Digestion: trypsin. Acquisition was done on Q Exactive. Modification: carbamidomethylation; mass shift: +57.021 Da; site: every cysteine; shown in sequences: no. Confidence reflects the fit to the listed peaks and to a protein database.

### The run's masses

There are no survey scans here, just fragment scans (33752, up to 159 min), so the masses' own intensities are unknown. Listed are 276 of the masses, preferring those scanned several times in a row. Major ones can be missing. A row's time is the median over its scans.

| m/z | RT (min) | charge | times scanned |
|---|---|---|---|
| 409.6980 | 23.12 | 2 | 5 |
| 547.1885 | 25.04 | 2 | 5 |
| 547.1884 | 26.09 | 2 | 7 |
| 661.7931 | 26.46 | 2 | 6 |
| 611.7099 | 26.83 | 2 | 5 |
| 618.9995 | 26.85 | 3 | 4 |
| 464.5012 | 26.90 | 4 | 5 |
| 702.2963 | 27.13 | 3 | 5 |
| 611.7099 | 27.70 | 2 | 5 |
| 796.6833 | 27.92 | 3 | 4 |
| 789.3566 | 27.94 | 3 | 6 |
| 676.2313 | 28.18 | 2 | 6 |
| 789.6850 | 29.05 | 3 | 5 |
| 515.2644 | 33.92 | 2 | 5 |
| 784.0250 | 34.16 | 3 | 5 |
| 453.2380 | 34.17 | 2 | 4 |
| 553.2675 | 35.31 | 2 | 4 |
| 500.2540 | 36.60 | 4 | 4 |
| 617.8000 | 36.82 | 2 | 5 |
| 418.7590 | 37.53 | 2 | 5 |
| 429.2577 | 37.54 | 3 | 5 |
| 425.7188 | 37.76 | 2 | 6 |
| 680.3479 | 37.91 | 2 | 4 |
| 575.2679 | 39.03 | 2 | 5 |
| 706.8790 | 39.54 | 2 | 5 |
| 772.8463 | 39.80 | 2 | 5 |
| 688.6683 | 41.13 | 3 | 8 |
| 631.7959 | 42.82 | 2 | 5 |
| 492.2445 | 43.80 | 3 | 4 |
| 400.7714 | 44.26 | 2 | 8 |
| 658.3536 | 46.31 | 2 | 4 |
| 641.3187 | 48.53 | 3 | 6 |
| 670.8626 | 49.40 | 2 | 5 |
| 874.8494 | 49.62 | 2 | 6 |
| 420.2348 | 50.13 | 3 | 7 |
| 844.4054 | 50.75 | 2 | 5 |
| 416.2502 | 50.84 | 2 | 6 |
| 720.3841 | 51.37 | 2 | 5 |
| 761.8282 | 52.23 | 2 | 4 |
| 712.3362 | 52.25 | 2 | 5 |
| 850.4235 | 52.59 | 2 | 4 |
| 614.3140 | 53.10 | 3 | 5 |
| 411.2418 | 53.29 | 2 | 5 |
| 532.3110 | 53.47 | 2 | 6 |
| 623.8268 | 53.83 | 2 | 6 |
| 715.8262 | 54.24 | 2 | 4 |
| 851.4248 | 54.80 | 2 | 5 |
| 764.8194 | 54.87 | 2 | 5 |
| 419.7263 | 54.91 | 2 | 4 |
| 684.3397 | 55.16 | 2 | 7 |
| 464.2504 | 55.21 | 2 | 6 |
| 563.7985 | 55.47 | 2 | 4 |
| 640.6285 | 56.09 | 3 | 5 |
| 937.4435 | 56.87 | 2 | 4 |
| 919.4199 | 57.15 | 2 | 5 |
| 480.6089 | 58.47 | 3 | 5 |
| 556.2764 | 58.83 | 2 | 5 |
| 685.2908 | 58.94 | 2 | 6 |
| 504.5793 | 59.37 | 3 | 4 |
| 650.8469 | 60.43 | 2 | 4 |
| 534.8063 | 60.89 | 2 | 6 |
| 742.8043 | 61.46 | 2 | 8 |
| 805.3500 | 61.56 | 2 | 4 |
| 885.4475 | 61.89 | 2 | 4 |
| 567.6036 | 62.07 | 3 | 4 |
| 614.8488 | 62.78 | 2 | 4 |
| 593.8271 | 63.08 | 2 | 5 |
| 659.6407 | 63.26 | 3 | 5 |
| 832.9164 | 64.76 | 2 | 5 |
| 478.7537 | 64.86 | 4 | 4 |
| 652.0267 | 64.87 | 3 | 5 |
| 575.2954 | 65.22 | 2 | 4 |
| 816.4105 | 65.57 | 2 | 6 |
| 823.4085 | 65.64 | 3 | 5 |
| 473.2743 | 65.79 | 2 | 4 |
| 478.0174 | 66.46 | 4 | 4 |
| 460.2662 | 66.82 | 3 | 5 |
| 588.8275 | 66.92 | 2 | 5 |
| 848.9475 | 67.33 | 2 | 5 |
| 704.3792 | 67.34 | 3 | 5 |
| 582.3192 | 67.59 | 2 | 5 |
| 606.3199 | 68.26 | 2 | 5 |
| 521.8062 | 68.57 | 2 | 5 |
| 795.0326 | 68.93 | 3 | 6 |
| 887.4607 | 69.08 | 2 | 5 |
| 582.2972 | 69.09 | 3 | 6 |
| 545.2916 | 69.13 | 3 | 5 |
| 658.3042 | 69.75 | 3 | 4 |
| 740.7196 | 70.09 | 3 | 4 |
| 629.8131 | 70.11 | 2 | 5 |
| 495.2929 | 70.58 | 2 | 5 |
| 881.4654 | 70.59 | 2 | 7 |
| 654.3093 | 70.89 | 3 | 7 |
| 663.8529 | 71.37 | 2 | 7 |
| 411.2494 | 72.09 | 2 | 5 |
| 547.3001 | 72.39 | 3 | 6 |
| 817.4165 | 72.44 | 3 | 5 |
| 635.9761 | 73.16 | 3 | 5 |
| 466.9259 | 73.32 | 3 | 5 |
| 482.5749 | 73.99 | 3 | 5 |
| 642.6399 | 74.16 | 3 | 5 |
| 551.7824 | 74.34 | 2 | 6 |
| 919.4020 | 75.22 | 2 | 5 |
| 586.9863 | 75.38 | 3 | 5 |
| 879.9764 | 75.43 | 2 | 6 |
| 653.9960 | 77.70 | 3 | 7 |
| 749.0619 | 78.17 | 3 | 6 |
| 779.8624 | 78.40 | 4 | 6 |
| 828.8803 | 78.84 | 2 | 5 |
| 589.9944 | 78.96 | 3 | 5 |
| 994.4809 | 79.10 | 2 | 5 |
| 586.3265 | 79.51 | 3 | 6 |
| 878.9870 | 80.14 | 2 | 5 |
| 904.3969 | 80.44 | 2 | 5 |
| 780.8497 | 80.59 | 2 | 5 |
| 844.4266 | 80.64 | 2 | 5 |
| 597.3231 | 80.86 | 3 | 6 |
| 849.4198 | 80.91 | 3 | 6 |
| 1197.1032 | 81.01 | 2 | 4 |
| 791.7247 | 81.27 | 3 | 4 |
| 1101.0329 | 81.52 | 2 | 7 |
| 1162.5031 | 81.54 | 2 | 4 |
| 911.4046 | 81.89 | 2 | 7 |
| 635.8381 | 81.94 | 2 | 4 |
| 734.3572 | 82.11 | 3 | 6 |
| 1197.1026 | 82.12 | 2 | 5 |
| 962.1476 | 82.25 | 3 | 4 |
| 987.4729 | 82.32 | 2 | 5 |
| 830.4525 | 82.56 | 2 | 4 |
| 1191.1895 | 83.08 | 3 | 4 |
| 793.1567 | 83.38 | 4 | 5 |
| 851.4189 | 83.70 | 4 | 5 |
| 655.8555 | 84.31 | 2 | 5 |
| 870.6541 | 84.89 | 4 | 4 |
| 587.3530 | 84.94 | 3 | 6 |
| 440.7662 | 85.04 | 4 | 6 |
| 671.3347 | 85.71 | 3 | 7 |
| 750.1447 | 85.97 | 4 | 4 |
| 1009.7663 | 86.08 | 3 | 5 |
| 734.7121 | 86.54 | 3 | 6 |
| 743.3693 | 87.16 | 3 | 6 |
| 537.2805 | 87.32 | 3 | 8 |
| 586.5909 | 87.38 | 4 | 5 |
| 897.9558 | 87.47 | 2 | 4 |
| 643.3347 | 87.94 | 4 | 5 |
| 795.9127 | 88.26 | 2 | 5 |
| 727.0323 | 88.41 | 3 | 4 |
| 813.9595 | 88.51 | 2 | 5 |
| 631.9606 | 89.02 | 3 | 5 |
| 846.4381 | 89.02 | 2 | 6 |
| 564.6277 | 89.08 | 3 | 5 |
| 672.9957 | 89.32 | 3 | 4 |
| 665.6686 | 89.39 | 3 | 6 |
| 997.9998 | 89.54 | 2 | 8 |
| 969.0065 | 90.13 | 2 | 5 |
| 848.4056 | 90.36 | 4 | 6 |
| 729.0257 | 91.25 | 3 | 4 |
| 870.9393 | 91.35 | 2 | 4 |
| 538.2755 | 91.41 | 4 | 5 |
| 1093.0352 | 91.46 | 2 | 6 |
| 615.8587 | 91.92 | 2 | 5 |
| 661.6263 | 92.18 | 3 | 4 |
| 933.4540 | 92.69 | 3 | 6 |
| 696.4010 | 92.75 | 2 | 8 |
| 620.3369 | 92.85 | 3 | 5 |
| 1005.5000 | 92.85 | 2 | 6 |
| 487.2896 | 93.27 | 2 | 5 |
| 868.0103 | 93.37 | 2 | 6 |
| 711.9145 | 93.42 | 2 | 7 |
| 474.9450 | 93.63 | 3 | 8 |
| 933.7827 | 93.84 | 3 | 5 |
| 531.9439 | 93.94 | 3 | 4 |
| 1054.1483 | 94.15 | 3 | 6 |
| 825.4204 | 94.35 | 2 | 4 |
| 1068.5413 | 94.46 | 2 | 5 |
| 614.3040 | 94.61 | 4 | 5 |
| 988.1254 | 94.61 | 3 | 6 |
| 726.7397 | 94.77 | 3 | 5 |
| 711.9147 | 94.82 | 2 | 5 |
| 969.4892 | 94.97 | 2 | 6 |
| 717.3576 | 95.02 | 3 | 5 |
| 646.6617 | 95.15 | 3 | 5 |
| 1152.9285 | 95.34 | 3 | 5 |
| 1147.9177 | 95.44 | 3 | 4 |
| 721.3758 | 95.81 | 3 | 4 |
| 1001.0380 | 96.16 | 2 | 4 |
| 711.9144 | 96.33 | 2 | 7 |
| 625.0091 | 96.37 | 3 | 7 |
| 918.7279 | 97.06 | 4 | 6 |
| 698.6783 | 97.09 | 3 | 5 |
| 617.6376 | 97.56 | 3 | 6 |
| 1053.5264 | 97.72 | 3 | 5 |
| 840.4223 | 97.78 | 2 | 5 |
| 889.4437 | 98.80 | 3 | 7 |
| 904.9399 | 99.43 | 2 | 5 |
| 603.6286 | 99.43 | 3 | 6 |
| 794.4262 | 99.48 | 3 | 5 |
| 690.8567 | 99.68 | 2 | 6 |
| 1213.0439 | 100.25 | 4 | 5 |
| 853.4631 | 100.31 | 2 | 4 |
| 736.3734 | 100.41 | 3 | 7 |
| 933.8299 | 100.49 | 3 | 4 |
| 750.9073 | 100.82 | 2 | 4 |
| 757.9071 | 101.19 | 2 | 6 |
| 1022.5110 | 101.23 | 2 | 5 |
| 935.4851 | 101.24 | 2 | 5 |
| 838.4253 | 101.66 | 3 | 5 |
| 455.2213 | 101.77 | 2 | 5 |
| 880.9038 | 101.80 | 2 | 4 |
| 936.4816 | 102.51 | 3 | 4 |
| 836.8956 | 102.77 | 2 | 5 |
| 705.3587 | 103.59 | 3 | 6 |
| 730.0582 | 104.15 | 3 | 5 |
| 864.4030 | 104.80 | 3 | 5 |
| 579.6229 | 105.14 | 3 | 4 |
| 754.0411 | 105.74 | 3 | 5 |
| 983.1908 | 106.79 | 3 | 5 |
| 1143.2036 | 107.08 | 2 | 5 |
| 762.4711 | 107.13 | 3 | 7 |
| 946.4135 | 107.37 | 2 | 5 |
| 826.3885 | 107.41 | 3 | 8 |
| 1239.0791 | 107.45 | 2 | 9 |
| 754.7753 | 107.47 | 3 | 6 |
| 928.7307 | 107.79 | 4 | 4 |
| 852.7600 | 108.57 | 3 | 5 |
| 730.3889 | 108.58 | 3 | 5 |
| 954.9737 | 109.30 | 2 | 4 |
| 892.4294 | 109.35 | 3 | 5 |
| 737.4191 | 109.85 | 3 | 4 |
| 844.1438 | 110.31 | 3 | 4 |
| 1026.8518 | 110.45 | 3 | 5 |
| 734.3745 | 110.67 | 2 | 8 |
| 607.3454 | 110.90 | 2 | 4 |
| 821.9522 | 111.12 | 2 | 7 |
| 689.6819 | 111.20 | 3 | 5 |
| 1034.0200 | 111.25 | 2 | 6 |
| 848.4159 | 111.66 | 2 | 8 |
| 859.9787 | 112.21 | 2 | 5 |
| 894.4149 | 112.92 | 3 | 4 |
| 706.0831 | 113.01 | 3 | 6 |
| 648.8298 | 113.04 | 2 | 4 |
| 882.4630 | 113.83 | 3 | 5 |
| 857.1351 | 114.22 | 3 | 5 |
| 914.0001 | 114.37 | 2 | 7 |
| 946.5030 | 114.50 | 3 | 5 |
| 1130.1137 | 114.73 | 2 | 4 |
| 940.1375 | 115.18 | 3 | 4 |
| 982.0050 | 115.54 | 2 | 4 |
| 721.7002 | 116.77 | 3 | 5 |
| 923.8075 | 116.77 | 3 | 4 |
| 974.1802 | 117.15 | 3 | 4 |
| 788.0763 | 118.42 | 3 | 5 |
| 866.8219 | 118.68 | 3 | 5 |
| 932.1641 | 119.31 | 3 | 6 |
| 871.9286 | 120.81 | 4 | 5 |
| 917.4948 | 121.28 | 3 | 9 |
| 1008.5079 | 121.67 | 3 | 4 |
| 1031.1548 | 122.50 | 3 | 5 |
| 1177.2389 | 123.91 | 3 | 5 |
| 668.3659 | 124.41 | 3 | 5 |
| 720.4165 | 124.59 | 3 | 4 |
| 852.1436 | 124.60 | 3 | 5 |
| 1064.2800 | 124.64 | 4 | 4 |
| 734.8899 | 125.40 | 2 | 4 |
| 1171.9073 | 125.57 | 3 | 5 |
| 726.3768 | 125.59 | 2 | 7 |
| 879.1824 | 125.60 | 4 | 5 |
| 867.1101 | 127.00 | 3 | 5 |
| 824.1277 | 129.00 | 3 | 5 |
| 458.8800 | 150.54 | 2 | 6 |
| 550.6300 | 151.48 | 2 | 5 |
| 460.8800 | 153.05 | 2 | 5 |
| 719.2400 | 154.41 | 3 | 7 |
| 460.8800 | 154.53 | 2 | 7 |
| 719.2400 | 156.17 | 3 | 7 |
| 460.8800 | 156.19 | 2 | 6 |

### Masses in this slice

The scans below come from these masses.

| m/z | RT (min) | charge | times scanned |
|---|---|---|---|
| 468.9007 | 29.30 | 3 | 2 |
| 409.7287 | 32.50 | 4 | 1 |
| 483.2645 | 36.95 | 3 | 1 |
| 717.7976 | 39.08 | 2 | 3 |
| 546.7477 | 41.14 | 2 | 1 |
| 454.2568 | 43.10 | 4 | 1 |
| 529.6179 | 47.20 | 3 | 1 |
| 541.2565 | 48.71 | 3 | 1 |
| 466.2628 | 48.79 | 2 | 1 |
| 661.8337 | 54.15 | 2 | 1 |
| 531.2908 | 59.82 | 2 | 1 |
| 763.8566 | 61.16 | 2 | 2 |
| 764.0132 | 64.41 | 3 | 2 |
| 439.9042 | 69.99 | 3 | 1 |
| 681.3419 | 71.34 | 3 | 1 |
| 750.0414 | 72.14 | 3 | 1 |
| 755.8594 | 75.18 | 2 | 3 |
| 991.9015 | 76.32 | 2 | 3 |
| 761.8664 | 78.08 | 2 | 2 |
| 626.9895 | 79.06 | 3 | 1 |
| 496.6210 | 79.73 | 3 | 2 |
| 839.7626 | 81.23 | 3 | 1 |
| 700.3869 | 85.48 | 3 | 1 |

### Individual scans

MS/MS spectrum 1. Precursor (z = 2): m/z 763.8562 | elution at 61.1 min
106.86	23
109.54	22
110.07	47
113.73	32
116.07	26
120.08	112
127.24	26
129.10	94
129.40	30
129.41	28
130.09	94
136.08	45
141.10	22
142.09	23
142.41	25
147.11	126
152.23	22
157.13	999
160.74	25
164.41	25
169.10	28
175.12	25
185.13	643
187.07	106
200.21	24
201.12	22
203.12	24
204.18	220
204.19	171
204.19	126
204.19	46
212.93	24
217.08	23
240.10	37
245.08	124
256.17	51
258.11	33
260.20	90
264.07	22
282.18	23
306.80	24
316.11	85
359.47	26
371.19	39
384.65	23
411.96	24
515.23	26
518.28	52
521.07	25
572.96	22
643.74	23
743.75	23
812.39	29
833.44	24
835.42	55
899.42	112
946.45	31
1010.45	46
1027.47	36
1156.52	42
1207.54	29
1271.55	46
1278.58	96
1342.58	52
Potential peptides: {"AIADEQSFM[+15.9949]EELK": 0.99}
Peaks accounted for: 120.08 is immonium F; 129.10 is y1-18; 130.09 is y1-17; 147.11 is y1; 157.13 is a2; 185.13 is b2; 187.07 is internal AD; 217.08 is internal DE-28; 240.10 is internal EQ-18; 245.08 is internal DE; 256.17 is b3; 258.11 is internal EQ; 260.20 is y2; 316.11 is internal ADE; 371.19 is b4; 518.28 is y4; 812.39 is y6; 835.42 is y7-64; 899.42 is y7; 1010.45 is y8-17; 1027.47 is y8; 1156.52 is y9; 1207.54 is y10-64; 1271.55 is y10; 1278.58 is y11-64; 1342.58 is y11

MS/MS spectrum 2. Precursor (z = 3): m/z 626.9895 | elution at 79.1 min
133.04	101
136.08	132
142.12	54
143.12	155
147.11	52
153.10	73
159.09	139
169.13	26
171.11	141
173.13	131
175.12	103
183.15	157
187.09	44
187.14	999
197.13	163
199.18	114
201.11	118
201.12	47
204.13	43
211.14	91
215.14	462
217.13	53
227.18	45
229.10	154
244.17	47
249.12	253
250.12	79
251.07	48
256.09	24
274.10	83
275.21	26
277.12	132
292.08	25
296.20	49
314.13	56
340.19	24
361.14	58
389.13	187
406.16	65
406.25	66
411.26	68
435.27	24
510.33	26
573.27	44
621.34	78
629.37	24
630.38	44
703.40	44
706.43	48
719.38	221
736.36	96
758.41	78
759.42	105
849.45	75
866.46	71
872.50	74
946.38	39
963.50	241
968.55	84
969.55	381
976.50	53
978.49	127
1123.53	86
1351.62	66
Potential peptides: {"TLITVPMCPFPTDMKK": 0.99}
Peaks accounted for: 133.04 is immonium C(cam); 147.11 is y1; 187.14 is a2; 197.13 is b2-18; 215.14 is b2; 275.21 is y2; 314.13 is internal PTD; 389.13 is internal PMC; 406.25 is y3; 411.26 is b4-18; 510.33 is b5-18; 573.27 is internal PTDMK; 719.38 is y6; 963.50 is y8; 1123.53 is y9; 1351.62 is y11

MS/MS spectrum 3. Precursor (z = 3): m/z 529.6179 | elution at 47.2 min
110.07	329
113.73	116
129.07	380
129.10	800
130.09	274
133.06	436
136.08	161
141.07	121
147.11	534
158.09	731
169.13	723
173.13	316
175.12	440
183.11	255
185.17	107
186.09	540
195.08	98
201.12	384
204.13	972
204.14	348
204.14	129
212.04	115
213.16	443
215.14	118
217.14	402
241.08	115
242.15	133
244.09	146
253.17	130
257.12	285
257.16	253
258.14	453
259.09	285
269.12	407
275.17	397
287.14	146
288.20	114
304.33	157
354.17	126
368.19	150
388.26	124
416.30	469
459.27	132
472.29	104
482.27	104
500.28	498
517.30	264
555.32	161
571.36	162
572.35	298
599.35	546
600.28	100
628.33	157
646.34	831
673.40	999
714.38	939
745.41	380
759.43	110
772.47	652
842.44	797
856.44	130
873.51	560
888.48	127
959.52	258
Potential peptides: {"IRETVDQVEELQK": 0.99}
Peaks accounted for: 129.10 is y1-18; 130.09 is y1-17; 147.11 is y1; 253.17 is b2-17; 257.16 is y2-18; 258.14 is y2-17; 275.17 is y2; 388.26 is y3; 472.29 is a4; 482.27 is b4-18; 500.28 is b4; 517.30 is y4; 571.36 is a5; 599.35 is b5; 628.33 is y5-18; 646.34 is y5; 714.38 is b6; 745.41 is y6; 842.44 is b7; 856.44 is y7-17

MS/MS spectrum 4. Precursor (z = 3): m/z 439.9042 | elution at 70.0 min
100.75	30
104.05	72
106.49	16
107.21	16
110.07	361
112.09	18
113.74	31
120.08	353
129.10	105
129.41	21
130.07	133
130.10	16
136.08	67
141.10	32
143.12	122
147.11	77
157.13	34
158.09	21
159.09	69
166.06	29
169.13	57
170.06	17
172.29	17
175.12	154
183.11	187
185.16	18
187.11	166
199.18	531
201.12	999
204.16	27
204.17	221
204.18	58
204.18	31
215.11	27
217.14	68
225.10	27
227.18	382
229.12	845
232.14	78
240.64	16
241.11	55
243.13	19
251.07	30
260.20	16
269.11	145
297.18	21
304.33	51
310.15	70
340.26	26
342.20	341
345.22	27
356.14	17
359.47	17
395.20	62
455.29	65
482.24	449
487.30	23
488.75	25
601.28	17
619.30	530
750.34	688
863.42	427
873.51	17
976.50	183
Potential peptides: {"IDILIMHSYGR": 0.70, "IDLLIMHSYGR": 0.30}
Leucine and isoleucine cannot be told apart here.
Fragments explained for the leading candidate: 104.05 is immonium M; 110.07 is immonium H; 112.09 is immonium R-17; 136.08 is immonium Y; 158.09 is y1-17; 175.12 is y1; 199.18 is internal IL-28; 201.12 is a2; 215.11 is y2-17; 225.10 is internal HS; 227.18 is internal IL; 229.12 is b2; 232.14 is y2; 241.11 is internal MH-28; 269.11 is internal MH; 310.15 is y5^2+; 340.26 is internal ILI; 342.20 is b3; 356.14 is internal MHS; 395.20 is y3; 455.29 is b4; 482.24 is y4; 488.75 is y8^2+; 601.28 is y5-18; 619.30 is y5; 750.34 is y6; 863.42 is y7; 976.50 is y8

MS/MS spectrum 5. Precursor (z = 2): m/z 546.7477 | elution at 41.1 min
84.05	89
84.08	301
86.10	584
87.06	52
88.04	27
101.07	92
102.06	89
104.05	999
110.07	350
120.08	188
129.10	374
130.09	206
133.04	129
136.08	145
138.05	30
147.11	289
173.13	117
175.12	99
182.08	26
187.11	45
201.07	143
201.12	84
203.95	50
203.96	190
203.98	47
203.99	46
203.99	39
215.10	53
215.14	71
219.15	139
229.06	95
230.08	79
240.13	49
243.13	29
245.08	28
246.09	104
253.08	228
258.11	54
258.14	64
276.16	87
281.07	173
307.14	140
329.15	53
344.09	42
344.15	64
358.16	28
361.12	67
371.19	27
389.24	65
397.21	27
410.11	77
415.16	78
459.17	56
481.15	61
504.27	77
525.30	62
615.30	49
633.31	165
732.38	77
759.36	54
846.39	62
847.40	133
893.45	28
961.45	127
Potential peptides: {"MNDVEDIEK": 0.99}
Peaks accounted for: 84.05 is immonium E-18; 84.08 is immonium K-17; 86.10 is immonium L/I; 87.06 is immonium N; 88.04 is immonium D; 102.06 is immonium E; 104.05 is immonium M; 129.10 is y1-18; 130.09 is y1-17; 147.11 is y1; 187.11 is internal DV-28; 215.10 is internal DV; 215.14 is internal IE-28; 229.06 is b2-17; 230.08 is internal ND; 243.13 is internal IE; 245.08 is internal ED; 246.09 is b2; 258.14 is y2-18; 276.16 is y2; 329.15 is internal NDV; 344.09 is b3-17; 344.15 is internal DVE; 358.16 is internal EDI; 361.12 is b3; 389.24 is y3; 459.17 is internal DVED; 504.27 is y4; 615.30 is y5-18; 633.31 is y5; 732.38 is y6; 847.40 is y7; 961.45 is y8

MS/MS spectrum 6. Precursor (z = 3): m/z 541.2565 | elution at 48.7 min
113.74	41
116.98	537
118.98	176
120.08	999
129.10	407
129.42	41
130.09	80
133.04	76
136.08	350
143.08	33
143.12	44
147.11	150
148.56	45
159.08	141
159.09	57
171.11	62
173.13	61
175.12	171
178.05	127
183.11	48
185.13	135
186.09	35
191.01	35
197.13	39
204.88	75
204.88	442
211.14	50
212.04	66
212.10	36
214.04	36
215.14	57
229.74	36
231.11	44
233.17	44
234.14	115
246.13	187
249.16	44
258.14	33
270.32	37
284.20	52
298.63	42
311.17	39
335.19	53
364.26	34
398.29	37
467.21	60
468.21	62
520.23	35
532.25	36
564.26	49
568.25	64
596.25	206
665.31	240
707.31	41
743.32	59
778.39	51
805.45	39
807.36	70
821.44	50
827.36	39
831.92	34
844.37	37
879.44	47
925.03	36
Potential peptides: {"RYM[+15.9949]EFTLTNDTSK": 0.99}
Peaks accounted for: 120.08 is immonium F; 129.10 is y1-18; 130.09 is y1-17; 136.08 is immonium Y; 147.11 is y1; 234.14 is y2; 298.63 is b4^2+; 335.19 is y3; 467.21 is b3; 532.25 is b4-64; 564.26 is y5; 568.25 is a4; 596.25 is b4; 665.31 is y6; 743.32 is b5; 778.39 is y7; 844.37 is b6; 879.44 is y8

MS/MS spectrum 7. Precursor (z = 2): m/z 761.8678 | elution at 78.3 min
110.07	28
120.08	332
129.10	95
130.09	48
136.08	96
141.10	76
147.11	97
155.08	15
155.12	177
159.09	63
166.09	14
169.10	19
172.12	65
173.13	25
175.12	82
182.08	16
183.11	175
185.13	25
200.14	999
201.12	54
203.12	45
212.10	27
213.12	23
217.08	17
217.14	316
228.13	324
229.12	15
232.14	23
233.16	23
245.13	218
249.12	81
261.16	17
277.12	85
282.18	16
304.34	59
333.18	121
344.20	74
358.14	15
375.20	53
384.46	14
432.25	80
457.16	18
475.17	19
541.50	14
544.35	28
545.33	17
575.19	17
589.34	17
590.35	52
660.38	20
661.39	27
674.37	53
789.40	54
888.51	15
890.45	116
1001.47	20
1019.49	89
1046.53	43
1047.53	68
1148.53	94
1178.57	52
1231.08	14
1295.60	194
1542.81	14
Potential peptides: {"NIFEETDELVGEK": 0.99}
Peaks accounted for: 120.08 is immonium F; 129.10 is y1-18; 130.09 is y1-17; 147.11 is y1; 200.14 is a2; 217.08 is internal TD; 228.13 is b2; 233.16 is internal IF-28; 249.12 is internal FE-28; 261.16 is internal IF; 277.12 is internal FE; 333.18 is y3; 375.20 is b3; 432.25 is y4; 475.17 is internal EETD; 545.33 is y5; 674.37 is y6; 789.40 is y7; 890.45 is y8; 1001.47 is y9-18; 1019.49 is y9; 1148.53 is y10; 1295.60 is y11

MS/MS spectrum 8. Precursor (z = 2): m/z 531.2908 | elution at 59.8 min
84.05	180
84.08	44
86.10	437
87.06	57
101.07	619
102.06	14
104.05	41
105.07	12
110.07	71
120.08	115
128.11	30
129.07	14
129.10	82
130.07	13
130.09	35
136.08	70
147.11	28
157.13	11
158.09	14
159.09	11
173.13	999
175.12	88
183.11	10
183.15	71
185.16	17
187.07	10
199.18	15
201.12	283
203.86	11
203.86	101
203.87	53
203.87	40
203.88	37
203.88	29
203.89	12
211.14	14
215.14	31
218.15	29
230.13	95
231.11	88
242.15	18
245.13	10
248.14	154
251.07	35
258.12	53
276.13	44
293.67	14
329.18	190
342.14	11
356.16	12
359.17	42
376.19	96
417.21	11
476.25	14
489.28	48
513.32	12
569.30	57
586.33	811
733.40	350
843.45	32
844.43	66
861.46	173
Potential peptides: {"SIQFPISNR": 0.99}
Peaks accounted for: 84.05 is immonium Q-17; 86.10 is immonium L/I; 87.06 is immonium N; 101.07 is immonium Q; 120.08 is immonium F; 158.09 is y1-17; 173.13 is a2; 175.12 is y1; 183.11 is b2-18; 183.15 is internal PI-28; 201.12 is b2; 211.14 is internal PI; 242.15 is internal IQ; 245.13 is internal FP; 248.14 is internal QF-28; 276.13 is internal QF; 293.67 is y5^2+; 329.18 is b3; 359.17 is y3-17; 376.19 is y3; 476.25 is b4; 489.28 is y4; 569.30 is y5-17; 586.33 is y5; 733.40 is y6; 843.45 is y7-18; 844.43 is y7-17; 861.46 is y7

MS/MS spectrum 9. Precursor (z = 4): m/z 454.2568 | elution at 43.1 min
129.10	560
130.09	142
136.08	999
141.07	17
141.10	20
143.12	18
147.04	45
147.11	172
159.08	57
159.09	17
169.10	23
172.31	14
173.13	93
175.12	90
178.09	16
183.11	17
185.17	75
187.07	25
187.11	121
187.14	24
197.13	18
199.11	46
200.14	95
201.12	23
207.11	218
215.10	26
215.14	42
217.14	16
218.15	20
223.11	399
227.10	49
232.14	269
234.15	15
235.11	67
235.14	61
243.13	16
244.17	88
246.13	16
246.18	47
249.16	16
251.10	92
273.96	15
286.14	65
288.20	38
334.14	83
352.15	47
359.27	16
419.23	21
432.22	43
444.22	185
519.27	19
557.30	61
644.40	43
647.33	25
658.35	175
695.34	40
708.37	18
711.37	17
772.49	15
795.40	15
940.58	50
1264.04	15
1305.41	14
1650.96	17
Potential peptides: {"YADVAKPEPAKGEVLVK": 0.99}
Peaks accounted for: 129.10 is y1-18; 130.09 is y1-17; 136.08 is immonium Y; 147.11 is y1; 207.11 is a2; 235.11 is b2; 246.18 is y2; 286.14 is internal ADV; 359.27 is y3; 644.40 is y6; 772.49 is y7; 940.58 is y9

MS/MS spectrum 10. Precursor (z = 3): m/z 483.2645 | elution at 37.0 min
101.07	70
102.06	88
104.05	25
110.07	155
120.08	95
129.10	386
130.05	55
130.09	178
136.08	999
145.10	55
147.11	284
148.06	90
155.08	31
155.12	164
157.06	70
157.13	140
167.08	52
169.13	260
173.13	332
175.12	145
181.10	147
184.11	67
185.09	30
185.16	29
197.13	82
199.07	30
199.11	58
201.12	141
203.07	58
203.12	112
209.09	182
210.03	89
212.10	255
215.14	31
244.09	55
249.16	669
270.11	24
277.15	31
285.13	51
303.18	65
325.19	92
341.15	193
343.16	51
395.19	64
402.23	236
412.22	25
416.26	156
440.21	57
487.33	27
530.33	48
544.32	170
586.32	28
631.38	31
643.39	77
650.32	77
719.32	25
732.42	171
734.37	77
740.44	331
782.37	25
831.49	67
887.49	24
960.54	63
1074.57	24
Potential peptides: {"YIPNEVTTKPSAK": 0.99}
Peaks accounted for: 102.06 is immonium E; 129.10 is y1-18; 130.09 is y1-17; 136.08 is immonium Y; 147.11 is y1; 201.12 is y2-17; 249.16 is a2; 277.15 is b2; 325.19 is internal IPN; 341.15 is internal PNE; 343.16 is internal NEV; 402.23 is y4; 440.21 is internal PNEV; 530.33 is y5; 586.32 is y11^2+; 631.38 is y6; 732.42 is y7; 831.49 is y8; 960.54 is y9; 1074.57 is y10

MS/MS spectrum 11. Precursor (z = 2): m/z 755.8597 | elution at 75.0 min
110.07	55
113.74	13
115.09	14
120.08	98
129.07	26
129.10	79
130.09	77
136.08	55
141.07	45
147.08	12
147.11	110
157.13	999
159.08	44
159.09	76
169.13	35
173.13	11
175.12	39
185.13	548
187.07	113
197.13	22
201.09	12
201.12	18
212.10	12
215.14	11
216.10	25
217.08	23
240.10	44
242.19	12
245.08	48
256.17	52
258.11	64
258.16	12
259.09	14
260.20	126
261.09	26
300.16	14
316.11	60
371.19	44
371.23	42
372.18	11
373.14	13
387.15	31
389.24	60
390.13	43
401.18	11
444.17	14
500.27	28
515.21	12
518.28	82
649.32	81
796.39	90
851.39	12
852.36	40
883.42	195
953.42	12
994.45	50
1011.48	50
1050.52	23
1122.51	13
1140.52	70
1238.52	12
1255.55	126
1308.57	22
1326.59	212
Compared with scan 1, this peptide measures about 15.99 Da lighter. Recurring here: that scan's b2, b3, b4, y1, y2 and y4. Shifted by that mass: that scan's y6 to 796.39, y7 to 883.42, y8 to 1011.48, y9 to 1140.52, y10 to 1255.55.
Potential peptides: {"AIADEQSFMEELK": 0.99}
Peaks accounted for: 120.08 is immonium F; 129.10 is y1-18; 130.09 is y1-17; 147.11 is y1; 157.13 is a2; 159.08 is internal AD-28; 185.13 is b2; 187.07 is internal AD; 216.10 is internal QS; 217.08 is internal DE-28; 240.10 is internal EQ-18; 242.19 is y2-18; 245.08 is internal DE; 256.17 is b3; 258.11 is internal EQ; 259.09 is internal EE; 260.20 is y2; 261.09 is internal ME; 300.16 is internal IAD; 316.11 is internal ADE; 371.19 is b4; 371.23 is y3-18; 372.18 is internal EEL; 373.14 is internal DEQ; 389.24 is y3; 390.13 is internal MEE; 444.17 is internal ADEQ; 500.27 is y4-18; 518.28 is y4; 649.32 is y5; 796.39 is y6; 883.42 is y7; 994.45 is y8-17; 1011.48 is y8; 1122.51 is y9-18; 1140.52 is y9; 1238.52 is y10-17; 1255.55 is y10; 1308.57 is y11-18; 1326.59 is y11

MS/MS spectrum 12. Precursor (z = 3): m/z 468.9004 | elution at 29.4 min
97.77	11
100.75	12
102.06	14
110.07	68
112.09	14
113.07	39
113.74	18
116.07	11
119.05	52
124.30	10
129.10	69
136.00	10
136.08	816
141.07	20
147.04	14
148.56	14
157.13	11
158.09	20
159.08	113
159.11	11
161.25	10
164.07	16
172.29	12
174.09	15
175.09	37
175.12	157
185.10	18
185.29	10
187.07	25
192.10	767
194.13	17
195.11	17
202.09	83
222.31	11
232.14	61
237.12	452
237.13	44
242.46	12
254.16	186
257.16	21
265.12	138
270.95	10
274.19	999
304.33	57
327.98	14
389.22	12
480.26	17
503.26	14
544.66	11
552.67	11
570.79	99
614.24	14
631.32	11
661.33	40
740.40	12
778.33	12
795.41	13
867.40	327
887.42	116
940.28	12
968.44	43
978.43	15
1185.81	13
Potential peptides: {"YTPRPEGTNDVR": 0.99}
Peaks accounted for: 102.06 is immonium E; 112.09 is immonium R-17; 136.08 is immonium Y; 141.07 is internal GT-18; 158.09 is y1-17; 159.08 is internal GT; 175.12 is y1; 187.07 is internal EG; 195.11 is y3^2+; 237.12 is a2; 254.16 is internal PR; 257.16 is y2-17; 265.12 is b2; 274.19 is y2; 389.22 is y3; 480.26 is internal PRPE; 503.26 is y4; 570.79 is y10^2+; 614.24 is internal PEGTND; 661.33 is y6; 887.42 is y8

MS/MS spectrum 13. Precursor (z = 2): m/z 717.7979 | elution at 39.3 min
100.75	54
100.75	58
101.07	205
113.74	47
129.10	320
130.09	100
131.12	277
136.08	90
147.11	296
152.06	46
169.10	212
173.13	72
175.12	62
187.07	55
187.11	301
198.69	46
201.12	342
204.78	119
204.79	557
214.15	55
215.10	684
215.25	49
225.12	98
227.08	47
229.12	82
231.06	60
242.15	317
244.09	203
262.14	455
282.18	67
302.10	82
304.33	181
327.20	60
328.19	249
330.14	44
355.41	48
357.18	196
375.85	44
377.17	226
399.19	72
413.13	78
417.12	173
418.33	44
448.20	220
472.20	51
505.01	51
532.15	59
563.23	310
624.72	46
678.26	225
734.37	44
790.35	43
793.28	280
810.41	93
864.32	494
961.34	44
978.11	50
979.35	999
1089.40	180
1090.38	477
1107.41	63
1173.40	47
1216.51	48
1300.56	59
Potential peptides: {"VDLQDADDDADDK": 0.99}
Peaks accounted for: 101.07 is immonium Q; 129.10 is y1-18; 130.09 is y1-17; 147.11 is y1; 187.07 is internal DA; 187.11 is a2; 201.12 is internal DL-28; 214.15 is internal LQ-28; 215.10 is b2; 229.12 is internal DL; 231.06 is internal DD; 242.15 is internal LQ; 244.09 is internal QD; 262.14 is y2; 302.10 is internal DAD; 328.19 is b3; 357.18 is internal DLQ; 377.17 is y3; 417.12 is internal DADD; 448.20 is y4; 472.20 is internal DLQD; 563.23 is y5; 678.26 is y6; 793.28 is y7; 864.32 is y8; 961.34 is y9-18; 979.35 is y9; 1089.40 is y10-18; 1090.38 is y10-17; 1107.41 is y10

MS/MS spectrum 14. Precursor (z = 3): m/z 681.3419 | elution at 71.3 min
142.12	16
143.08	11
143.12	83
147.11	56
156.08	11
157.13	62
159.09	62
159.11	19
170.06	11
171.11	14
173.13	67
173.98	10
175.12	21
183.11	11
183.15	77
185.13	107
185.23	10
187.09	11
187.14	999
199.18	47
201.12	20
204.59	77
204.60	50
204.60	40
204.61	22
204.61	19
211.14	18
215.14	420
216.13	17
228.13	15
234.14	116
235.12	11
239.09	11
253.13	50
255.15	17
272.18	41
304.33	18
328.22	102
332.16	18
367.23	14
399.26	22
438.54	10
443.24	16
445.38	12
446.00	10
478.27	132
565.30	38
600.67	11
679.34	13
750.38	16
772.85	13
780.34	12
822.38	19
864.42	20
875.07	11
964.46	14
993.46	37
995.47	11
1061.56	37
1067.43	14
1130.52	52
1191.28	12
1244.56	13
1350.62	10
Potential peptides: {"TLLAVGGWNHENANSPFSK": 0.99}
Peaks accounted for: 143.12 is internal AV-28; 147.11 is y1; 157.13 is internal LA-28; 159.09 is immonium W; 171.11 is internal AV; 185.13 is internal LA; 187.14 is a2; 215.14 is b2; 216.13 is y2-18; 228.13 is internal AVG; 234.14 is y2; 328.22 is b3; 332.16 is internal SPF; 399.26 is b4; 478.27 is y4; 565.30 is y5; 679.34 is y6; 750.38 is y7; 772.85 is y14^2+; 822.38 is y15^2+; 864.42 is y8; 993.46 is y9; 1130.52 is y10; 1244.56 is y11

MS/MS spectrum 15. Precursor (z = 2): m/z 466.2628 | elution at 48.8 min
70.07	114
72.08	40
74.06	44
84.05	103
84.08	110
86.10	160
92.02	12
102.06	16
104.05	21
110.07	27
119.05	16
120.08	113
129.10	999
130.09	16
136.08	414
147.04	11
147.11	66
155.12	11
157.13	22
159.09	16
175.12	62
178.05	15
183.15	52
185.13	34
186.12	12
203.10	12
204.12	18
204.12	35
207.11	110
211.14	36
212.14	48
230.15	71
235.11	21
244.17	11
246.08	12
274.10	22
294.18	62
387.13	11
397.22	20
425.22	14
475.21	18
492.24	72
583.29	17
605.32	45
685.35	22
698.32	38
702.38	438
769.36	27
Potential peptides: {"TKPLWMR": 0.95}
Peaks accounted for: 70.07 is immonium P; 74.06 is a1; 84.08 is immonium K-17; 86.10 is immonium L/I; 104.05 is immonium M; 159.09 is immonium W; 175.12 is y1; 212.14 is b2-18; 230.15 is b2; 397.22 is internal PLW; 475.21 is y3-17; 492.24 is y3; 605.32 is y4; 685.35 is y5-17; 702.38 is y5

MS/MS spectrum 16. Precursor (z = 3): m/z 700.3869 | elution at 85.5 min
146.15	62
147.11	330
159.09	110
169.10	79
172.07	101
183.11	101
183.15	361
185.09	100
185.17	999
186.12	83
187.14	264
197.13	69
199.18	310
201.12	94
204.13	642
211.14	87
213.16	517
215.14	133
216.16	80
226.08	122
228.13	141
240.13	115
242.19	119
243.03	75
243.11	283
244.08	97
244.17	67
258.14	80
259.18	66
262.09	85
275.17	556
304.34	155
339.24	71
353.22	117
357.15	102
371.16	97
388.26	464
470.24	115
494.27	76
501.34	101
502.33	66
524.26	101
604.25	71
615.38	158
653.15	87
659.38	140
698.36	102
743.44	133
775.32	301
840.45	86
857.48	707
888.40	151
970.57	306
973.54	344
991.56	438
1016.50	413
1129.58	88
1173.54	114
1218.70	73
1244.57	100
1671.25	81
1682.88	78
Potential peptides: {"KLPGGGMGFGNLINQNILAGK": 0.99}
Peaks accounted for: 147.11 is y1; 172.07 is internal GGG; 186.12 is y2-18; 204.13 is y2; 242.19 is b2; 258.14 is y3-17; 275.17 is y3; 339.24 is b3; 357.15 is internal NQN; 388.26 is y4; 470.24 is internal INQN; 501.34 is y5; 615.38 is y6; 698.36 is b8; 743.44 is y7; 840.45 is y8-17; 857.48 is y8; 970.57 is y9; 1016.50 is b11; 1129.58 is b12

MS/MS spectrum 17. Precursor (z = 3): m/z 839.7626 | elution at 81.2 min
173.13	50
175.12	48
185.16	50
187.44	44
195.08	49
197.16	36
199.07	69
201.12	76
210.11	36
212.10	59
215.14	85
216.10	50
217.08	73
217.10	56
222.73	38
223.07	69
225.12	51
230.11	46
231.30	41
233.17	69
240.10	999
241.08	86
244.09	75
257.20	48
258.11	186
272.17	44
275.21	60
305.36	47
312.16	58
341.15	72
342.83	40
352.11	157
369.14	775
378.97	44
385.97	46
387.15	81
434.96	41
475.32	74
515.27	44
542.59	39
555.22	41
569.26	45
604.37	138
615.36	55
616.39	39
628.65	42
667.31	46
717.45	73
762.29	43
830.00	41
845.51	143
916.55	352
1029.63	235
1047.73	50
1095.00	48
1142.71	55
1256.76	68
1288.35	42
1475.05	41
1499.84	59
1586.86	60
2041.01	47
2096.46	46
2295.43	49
Potential peptides: {"EQELSESGASNENLLAQIESLKK": 0.99}
Peaks accounted for: 173.13 is internal LS-28; 199.07 is internal SE-18; 201.12 is internal LS; 216.10 is internal SGA; 217.08 is internal SE; 230.11 is a2; 240.10 is b2-18; 241.08 is b2-17; 244.09 is internal NE; 257.20 is y2-18; 258.11 is b2; 275.21 is y2; 369.14 is b3-18; 387.15 is b3; 475.32 is y4; 569.26 is b5-18; 604.37 is y5; 717.45 is y6; 845.51 is y7; 916.55 is y8; 1029.63 is y9; 1142.71 is y10; 1256.76 is y11; 1499.84 is y13; 1586.86 is y14

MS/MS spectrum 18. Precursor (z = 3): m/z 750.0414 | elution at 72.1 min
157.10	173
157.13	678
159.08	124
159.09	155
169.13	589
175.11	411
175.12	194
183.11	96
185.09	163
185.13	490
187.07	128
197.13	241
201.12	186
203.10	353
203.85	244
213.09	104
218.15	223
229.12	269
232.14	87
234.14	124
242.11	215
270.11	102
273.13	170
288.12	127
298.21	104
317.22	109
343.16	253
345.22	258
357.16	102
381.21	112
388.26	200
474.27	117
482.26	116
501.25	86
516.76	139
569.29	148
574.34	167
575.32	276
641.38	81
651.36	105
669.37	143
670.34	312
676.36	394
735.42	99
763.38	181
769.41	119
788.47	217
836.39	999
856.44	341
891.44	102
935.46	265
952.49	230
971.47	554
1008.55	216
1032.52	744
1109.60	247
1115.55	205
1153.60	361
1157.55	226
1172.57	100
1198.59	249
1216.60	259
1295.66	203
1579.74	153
Potential peptides: {"AILFSHPADYTPVCTTELGR": 0.99}
Peaks accounted for: 157.13 is a2; 159.08 is internal AD-28; 169.13 is internal PV-28; 175.11 is internal TT-28; 175.12 is y1; 185.09 is internal TT-18; 185.13 is b2; 187.07 is internal AD; 197.13 is internal PV; 203.10 is internal TT; 232.14 is y2; 298.21 is b3; 345.22 is y3; 357.16 is internal PVC; 474.27 is y4; 516.76 is y9^2+; 575.32 is y5; 641.38 is a6; 651.36 is b6-18; 669.37 is b6; 676.36 is y6; 836.39 is y7; 935.46 is y8; 952.49 is b9; 1032.52 is y9; 1115.55 is b10; 1198.59 is b11-18; 1216.60 is b11; 1579.74 is y14

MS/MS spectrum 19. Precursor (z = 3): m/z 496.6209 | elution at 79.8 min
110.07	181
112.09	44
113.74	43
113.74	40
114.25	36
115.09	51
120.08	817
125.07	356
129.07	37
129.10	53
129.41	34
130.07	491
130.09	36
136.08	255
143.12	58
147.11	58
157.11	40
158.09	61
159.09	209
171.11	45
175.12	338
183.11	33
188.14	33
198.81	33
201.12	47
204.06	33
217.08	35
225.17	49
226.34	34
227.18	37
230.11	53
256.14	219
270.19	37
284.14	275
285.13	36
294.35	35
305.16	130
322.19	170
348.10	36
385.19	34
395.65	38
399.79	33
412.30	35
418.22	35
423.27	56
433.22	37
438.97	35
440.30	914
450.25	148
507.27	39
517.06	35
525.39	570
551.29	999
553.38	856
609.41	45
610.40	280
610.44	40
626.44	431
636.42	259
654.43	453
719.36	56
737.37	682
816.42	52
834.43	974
Potential peptides: {"RLLGITPWTQFR": 0.99}
Peaks accounted for: 112.09 is immonium R-17; 120.08 is immonium F; 143.12 is internal LG-28; 157.11 is y1-18; 158.09 is y1-17; 159.09 is immonium W; 171.11 is internal LG; 175.12 is y1; 227.18 is internal LL; 230.11 is internal TQ; 256.14 is internal PW-28; 270.19 is b2; 284.14 is internal PW; 305.16 is y2-17; 322.19 is y2; 385.19 is internal TPW; 412.30 is a4; 423.27 is b4-17; 433.22 is y3-17; 440.30 is b4; 450.25 is y3; 525.39 is a5; 551.29 is y4; 553.38 is b5; 626.44 is a6; 636.42 is b6-18; 654.43 is b6; 719.36 is y5-18; 737.37 is y5; 816.42 is y6-18; 834.43 is y6

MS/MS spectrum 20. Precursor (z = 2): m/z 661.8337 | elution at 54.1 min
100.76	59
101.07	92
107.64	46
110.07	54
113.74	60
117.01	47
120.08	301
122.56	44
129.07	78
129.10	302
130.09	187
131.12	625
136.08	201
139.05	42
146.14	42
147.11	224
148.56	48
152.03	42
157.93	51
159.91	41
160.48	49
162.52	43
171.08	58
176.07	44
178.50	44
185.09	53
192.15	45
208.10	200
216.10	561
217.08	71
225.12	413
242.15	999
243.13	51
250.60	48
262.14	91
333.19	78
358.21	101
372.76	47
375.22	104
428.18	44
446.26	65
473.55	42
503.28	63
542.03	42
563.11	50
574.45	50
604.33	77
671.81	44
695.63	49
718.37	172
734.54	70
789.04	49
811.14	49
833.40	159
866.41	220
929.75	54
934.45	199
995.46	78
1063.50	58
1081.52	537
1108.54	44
Potential peptides: {"IQFTDNTGALDK": 0.99}
Peaks accounted for: 101.07 is immonium Q; 120.08 is immonium F; 129.07 is internal GA; 129.10 is y1-18; 130.09 is y1-17; 147.11 is y1; 216.10 is internal NT; 217.08 is internal TD; 225.12 is b2-17; 242.15 is b2; 262.14 is y2; 375.22 is y3; 446.26 is y4; 503.28 is y5; 604.33 is y6; 718.37 is y7; 833.40 is y8; 934.45 is y9; 1063.50 is y10-18; 1081.52 is y10

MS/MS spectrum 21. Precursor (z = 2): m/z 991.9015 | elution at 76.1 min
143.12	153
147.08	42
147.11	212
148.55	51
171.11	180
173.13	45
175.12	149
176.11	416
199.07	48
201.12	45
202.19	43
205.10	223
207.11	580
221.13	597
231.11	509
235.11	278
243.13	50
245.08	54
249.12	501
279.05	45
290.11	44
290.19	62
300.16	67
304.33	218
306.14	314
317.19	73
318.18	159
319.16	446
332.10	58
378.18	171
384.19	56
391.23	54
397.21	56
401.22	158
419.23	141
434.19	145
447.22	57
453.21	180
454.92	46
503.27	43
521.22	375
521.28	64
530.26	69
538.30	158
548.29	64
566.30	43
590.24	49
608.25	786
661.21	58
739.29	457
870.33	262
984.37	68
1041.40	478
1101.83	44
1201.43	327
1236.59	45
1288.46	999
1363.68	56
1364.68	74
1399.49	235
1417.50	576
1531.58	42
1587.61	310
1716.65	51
Potential peptides: {"FTFGLESCGNMMSSN[+0.9840]GDK": 0.99}
Peaks accounted for: 143.12 is internal GL-28; 147.11 is y1; 171.11 is internal GL; 205.10 is internal FG; 221.13 is a2; 231.11 is b2-18; 243.13 is internal LE; 249.12 is b2; 300.16 is internal GLE; 306.14 is internal TFG; 318.18 is internal FGL; 319.16 is y3; 332.10 is internal CGN; 378.18 is b3-18; 419.23 is internal TFGL; 434.19 is y4; 447.22 is internal FGLE; 453.21 is b4; 521.22 is y5; 538.30 is a5; 548.29 is b5-18; 566.30 is b5; 590.24 is y6-18; 608.25 is y6; 739.29 is y7; 870.33 is y8; 984.37 is y9; 1041.40 is y10; 1201.43 is y11; 1288.46 is y12; 1399.49 is y13-18; 1417.50 is y13; 1587.61 is y15; 1716.65 is y16-18

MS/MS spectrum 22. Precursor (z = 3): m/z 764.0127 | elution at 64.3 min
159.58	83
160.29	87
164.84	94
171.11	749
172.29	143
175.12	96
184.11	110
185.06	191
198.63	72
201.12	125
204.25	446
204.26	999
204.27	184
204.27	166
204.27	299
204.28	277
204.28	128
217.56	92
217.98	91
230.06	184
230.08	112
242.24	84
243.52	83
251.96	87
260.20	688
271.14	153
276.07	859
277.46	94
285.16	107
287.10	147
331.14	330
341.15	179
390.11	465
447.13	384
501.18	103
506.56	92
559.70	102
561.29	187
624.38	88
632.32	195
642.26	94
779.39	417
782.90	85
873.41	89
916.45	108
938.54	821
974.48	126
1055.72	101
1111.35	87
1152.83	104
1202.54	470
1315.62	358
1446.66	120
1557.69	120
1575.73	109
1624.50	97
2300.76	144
Potential peptides: {"AVCDNGVQMIDNGHFAGDEIK": 0.99}
Peaks accounted for: 171.11 is b2; 260.20 is y2; 271.14 is internal NGV; 285.16 is internal GVQ; 287.10 is internal DNG; 331.14 is b3; 390.11 is internal CDN; 447.13 is internal CDNG; 561.29 is y5; 632.32 is y6; 779.39 is y7; 916.45 is y8; 1202.54 is y11; 1315.62 is y12; 1446.66 is y13; 1557.69 is y14-17

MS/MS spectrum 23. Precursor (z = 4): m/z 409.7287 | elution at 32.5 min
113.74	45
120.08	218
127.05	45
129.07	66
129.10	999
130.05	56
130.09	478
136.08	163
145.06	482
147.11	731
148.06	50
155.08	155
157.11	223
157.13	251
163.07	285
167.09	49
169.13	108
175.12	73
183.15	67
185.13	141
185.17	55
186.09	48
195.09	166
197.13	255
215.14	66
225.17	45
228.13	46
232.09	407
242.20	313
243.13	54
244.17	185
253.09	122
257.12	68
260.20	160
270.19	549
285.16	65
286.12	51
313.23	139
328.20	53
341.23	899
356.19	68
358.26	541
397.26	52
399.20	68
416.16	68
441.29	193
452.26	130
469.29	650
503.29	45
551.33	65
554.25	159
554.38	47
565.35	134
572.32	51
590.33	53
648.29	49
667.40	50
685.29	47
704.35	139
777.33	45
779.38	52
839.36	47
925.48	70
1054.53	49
Potential peptides: {"RIAQLEEENRHLK": 0.99}
Peaks accounted for: 129.10 is y1-18; 130.09 is y1-17; 147.11 is y1; 242.20 is a2; 260.20 is y2; 270.19 is b2; 313.23 is a3; 341.23 is b3; 397.26 is y3; 441.29 is a4; 452.26 is b4-17; 469.29 is b4; 565.35 is b5-17; 667.40 is y5; 925.48 is y7; 1054.53 is y8

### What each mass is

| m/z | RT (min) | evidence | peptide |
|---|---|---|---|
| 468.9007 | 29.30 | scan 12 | YTPRPEGTNDVR |
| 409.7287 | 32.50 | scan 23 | RIAQLEEENRHLK |
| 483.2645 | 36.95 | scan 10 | YIPNEVTTKPSAK |
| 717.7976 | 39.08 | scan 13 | VDLQDADDDADDK |
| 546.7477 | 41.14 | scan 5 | MNDVEDIEK |
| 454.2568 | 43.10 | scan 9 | YADVAKPEPAKGEVLVK |
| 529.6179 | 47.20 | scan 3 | IRETVDQVEELQK |
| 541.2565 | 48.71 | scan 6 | RYM[+15.9949]EFTLTNDTSK |
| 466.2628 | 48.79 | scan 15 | TKPLWMR |
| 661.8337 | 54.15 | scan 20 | IQFTDNTGALDK |
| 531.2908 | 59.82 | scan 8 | SIQFPISNR |
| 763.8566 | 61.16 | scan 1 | AIADEQSFM[+15.9949]EELK |
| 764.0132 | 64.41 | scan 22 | AVCDNGVQMIDNGHFAGDEIK |
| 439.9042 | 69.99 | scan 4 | IDILIMHSYGR (I or L uncertain) |
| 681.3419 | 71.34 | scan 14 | TLLAVGGWNHENANSPFSK |
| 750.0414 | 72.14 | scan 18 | AILFSHPADYTPVCTTELGR |
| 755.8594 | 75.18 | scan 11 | AIADEQSFMEELK |
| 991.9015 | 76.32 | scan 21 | FTFGLESCGNMMSSN[+0.9840]GDK |
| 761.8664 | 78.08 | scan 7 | NIFEETDELVGEK |
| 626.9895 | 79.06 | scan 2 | TLITVPMCPFPTDMKK |
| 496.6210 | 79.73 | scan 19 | RLLGITPWTQFR |
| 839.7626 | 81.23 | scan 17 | EQELSESGASNENLLAQIESLKK |
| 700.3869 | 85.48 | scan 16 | KLPGGGMGFGNLINQNILAGK |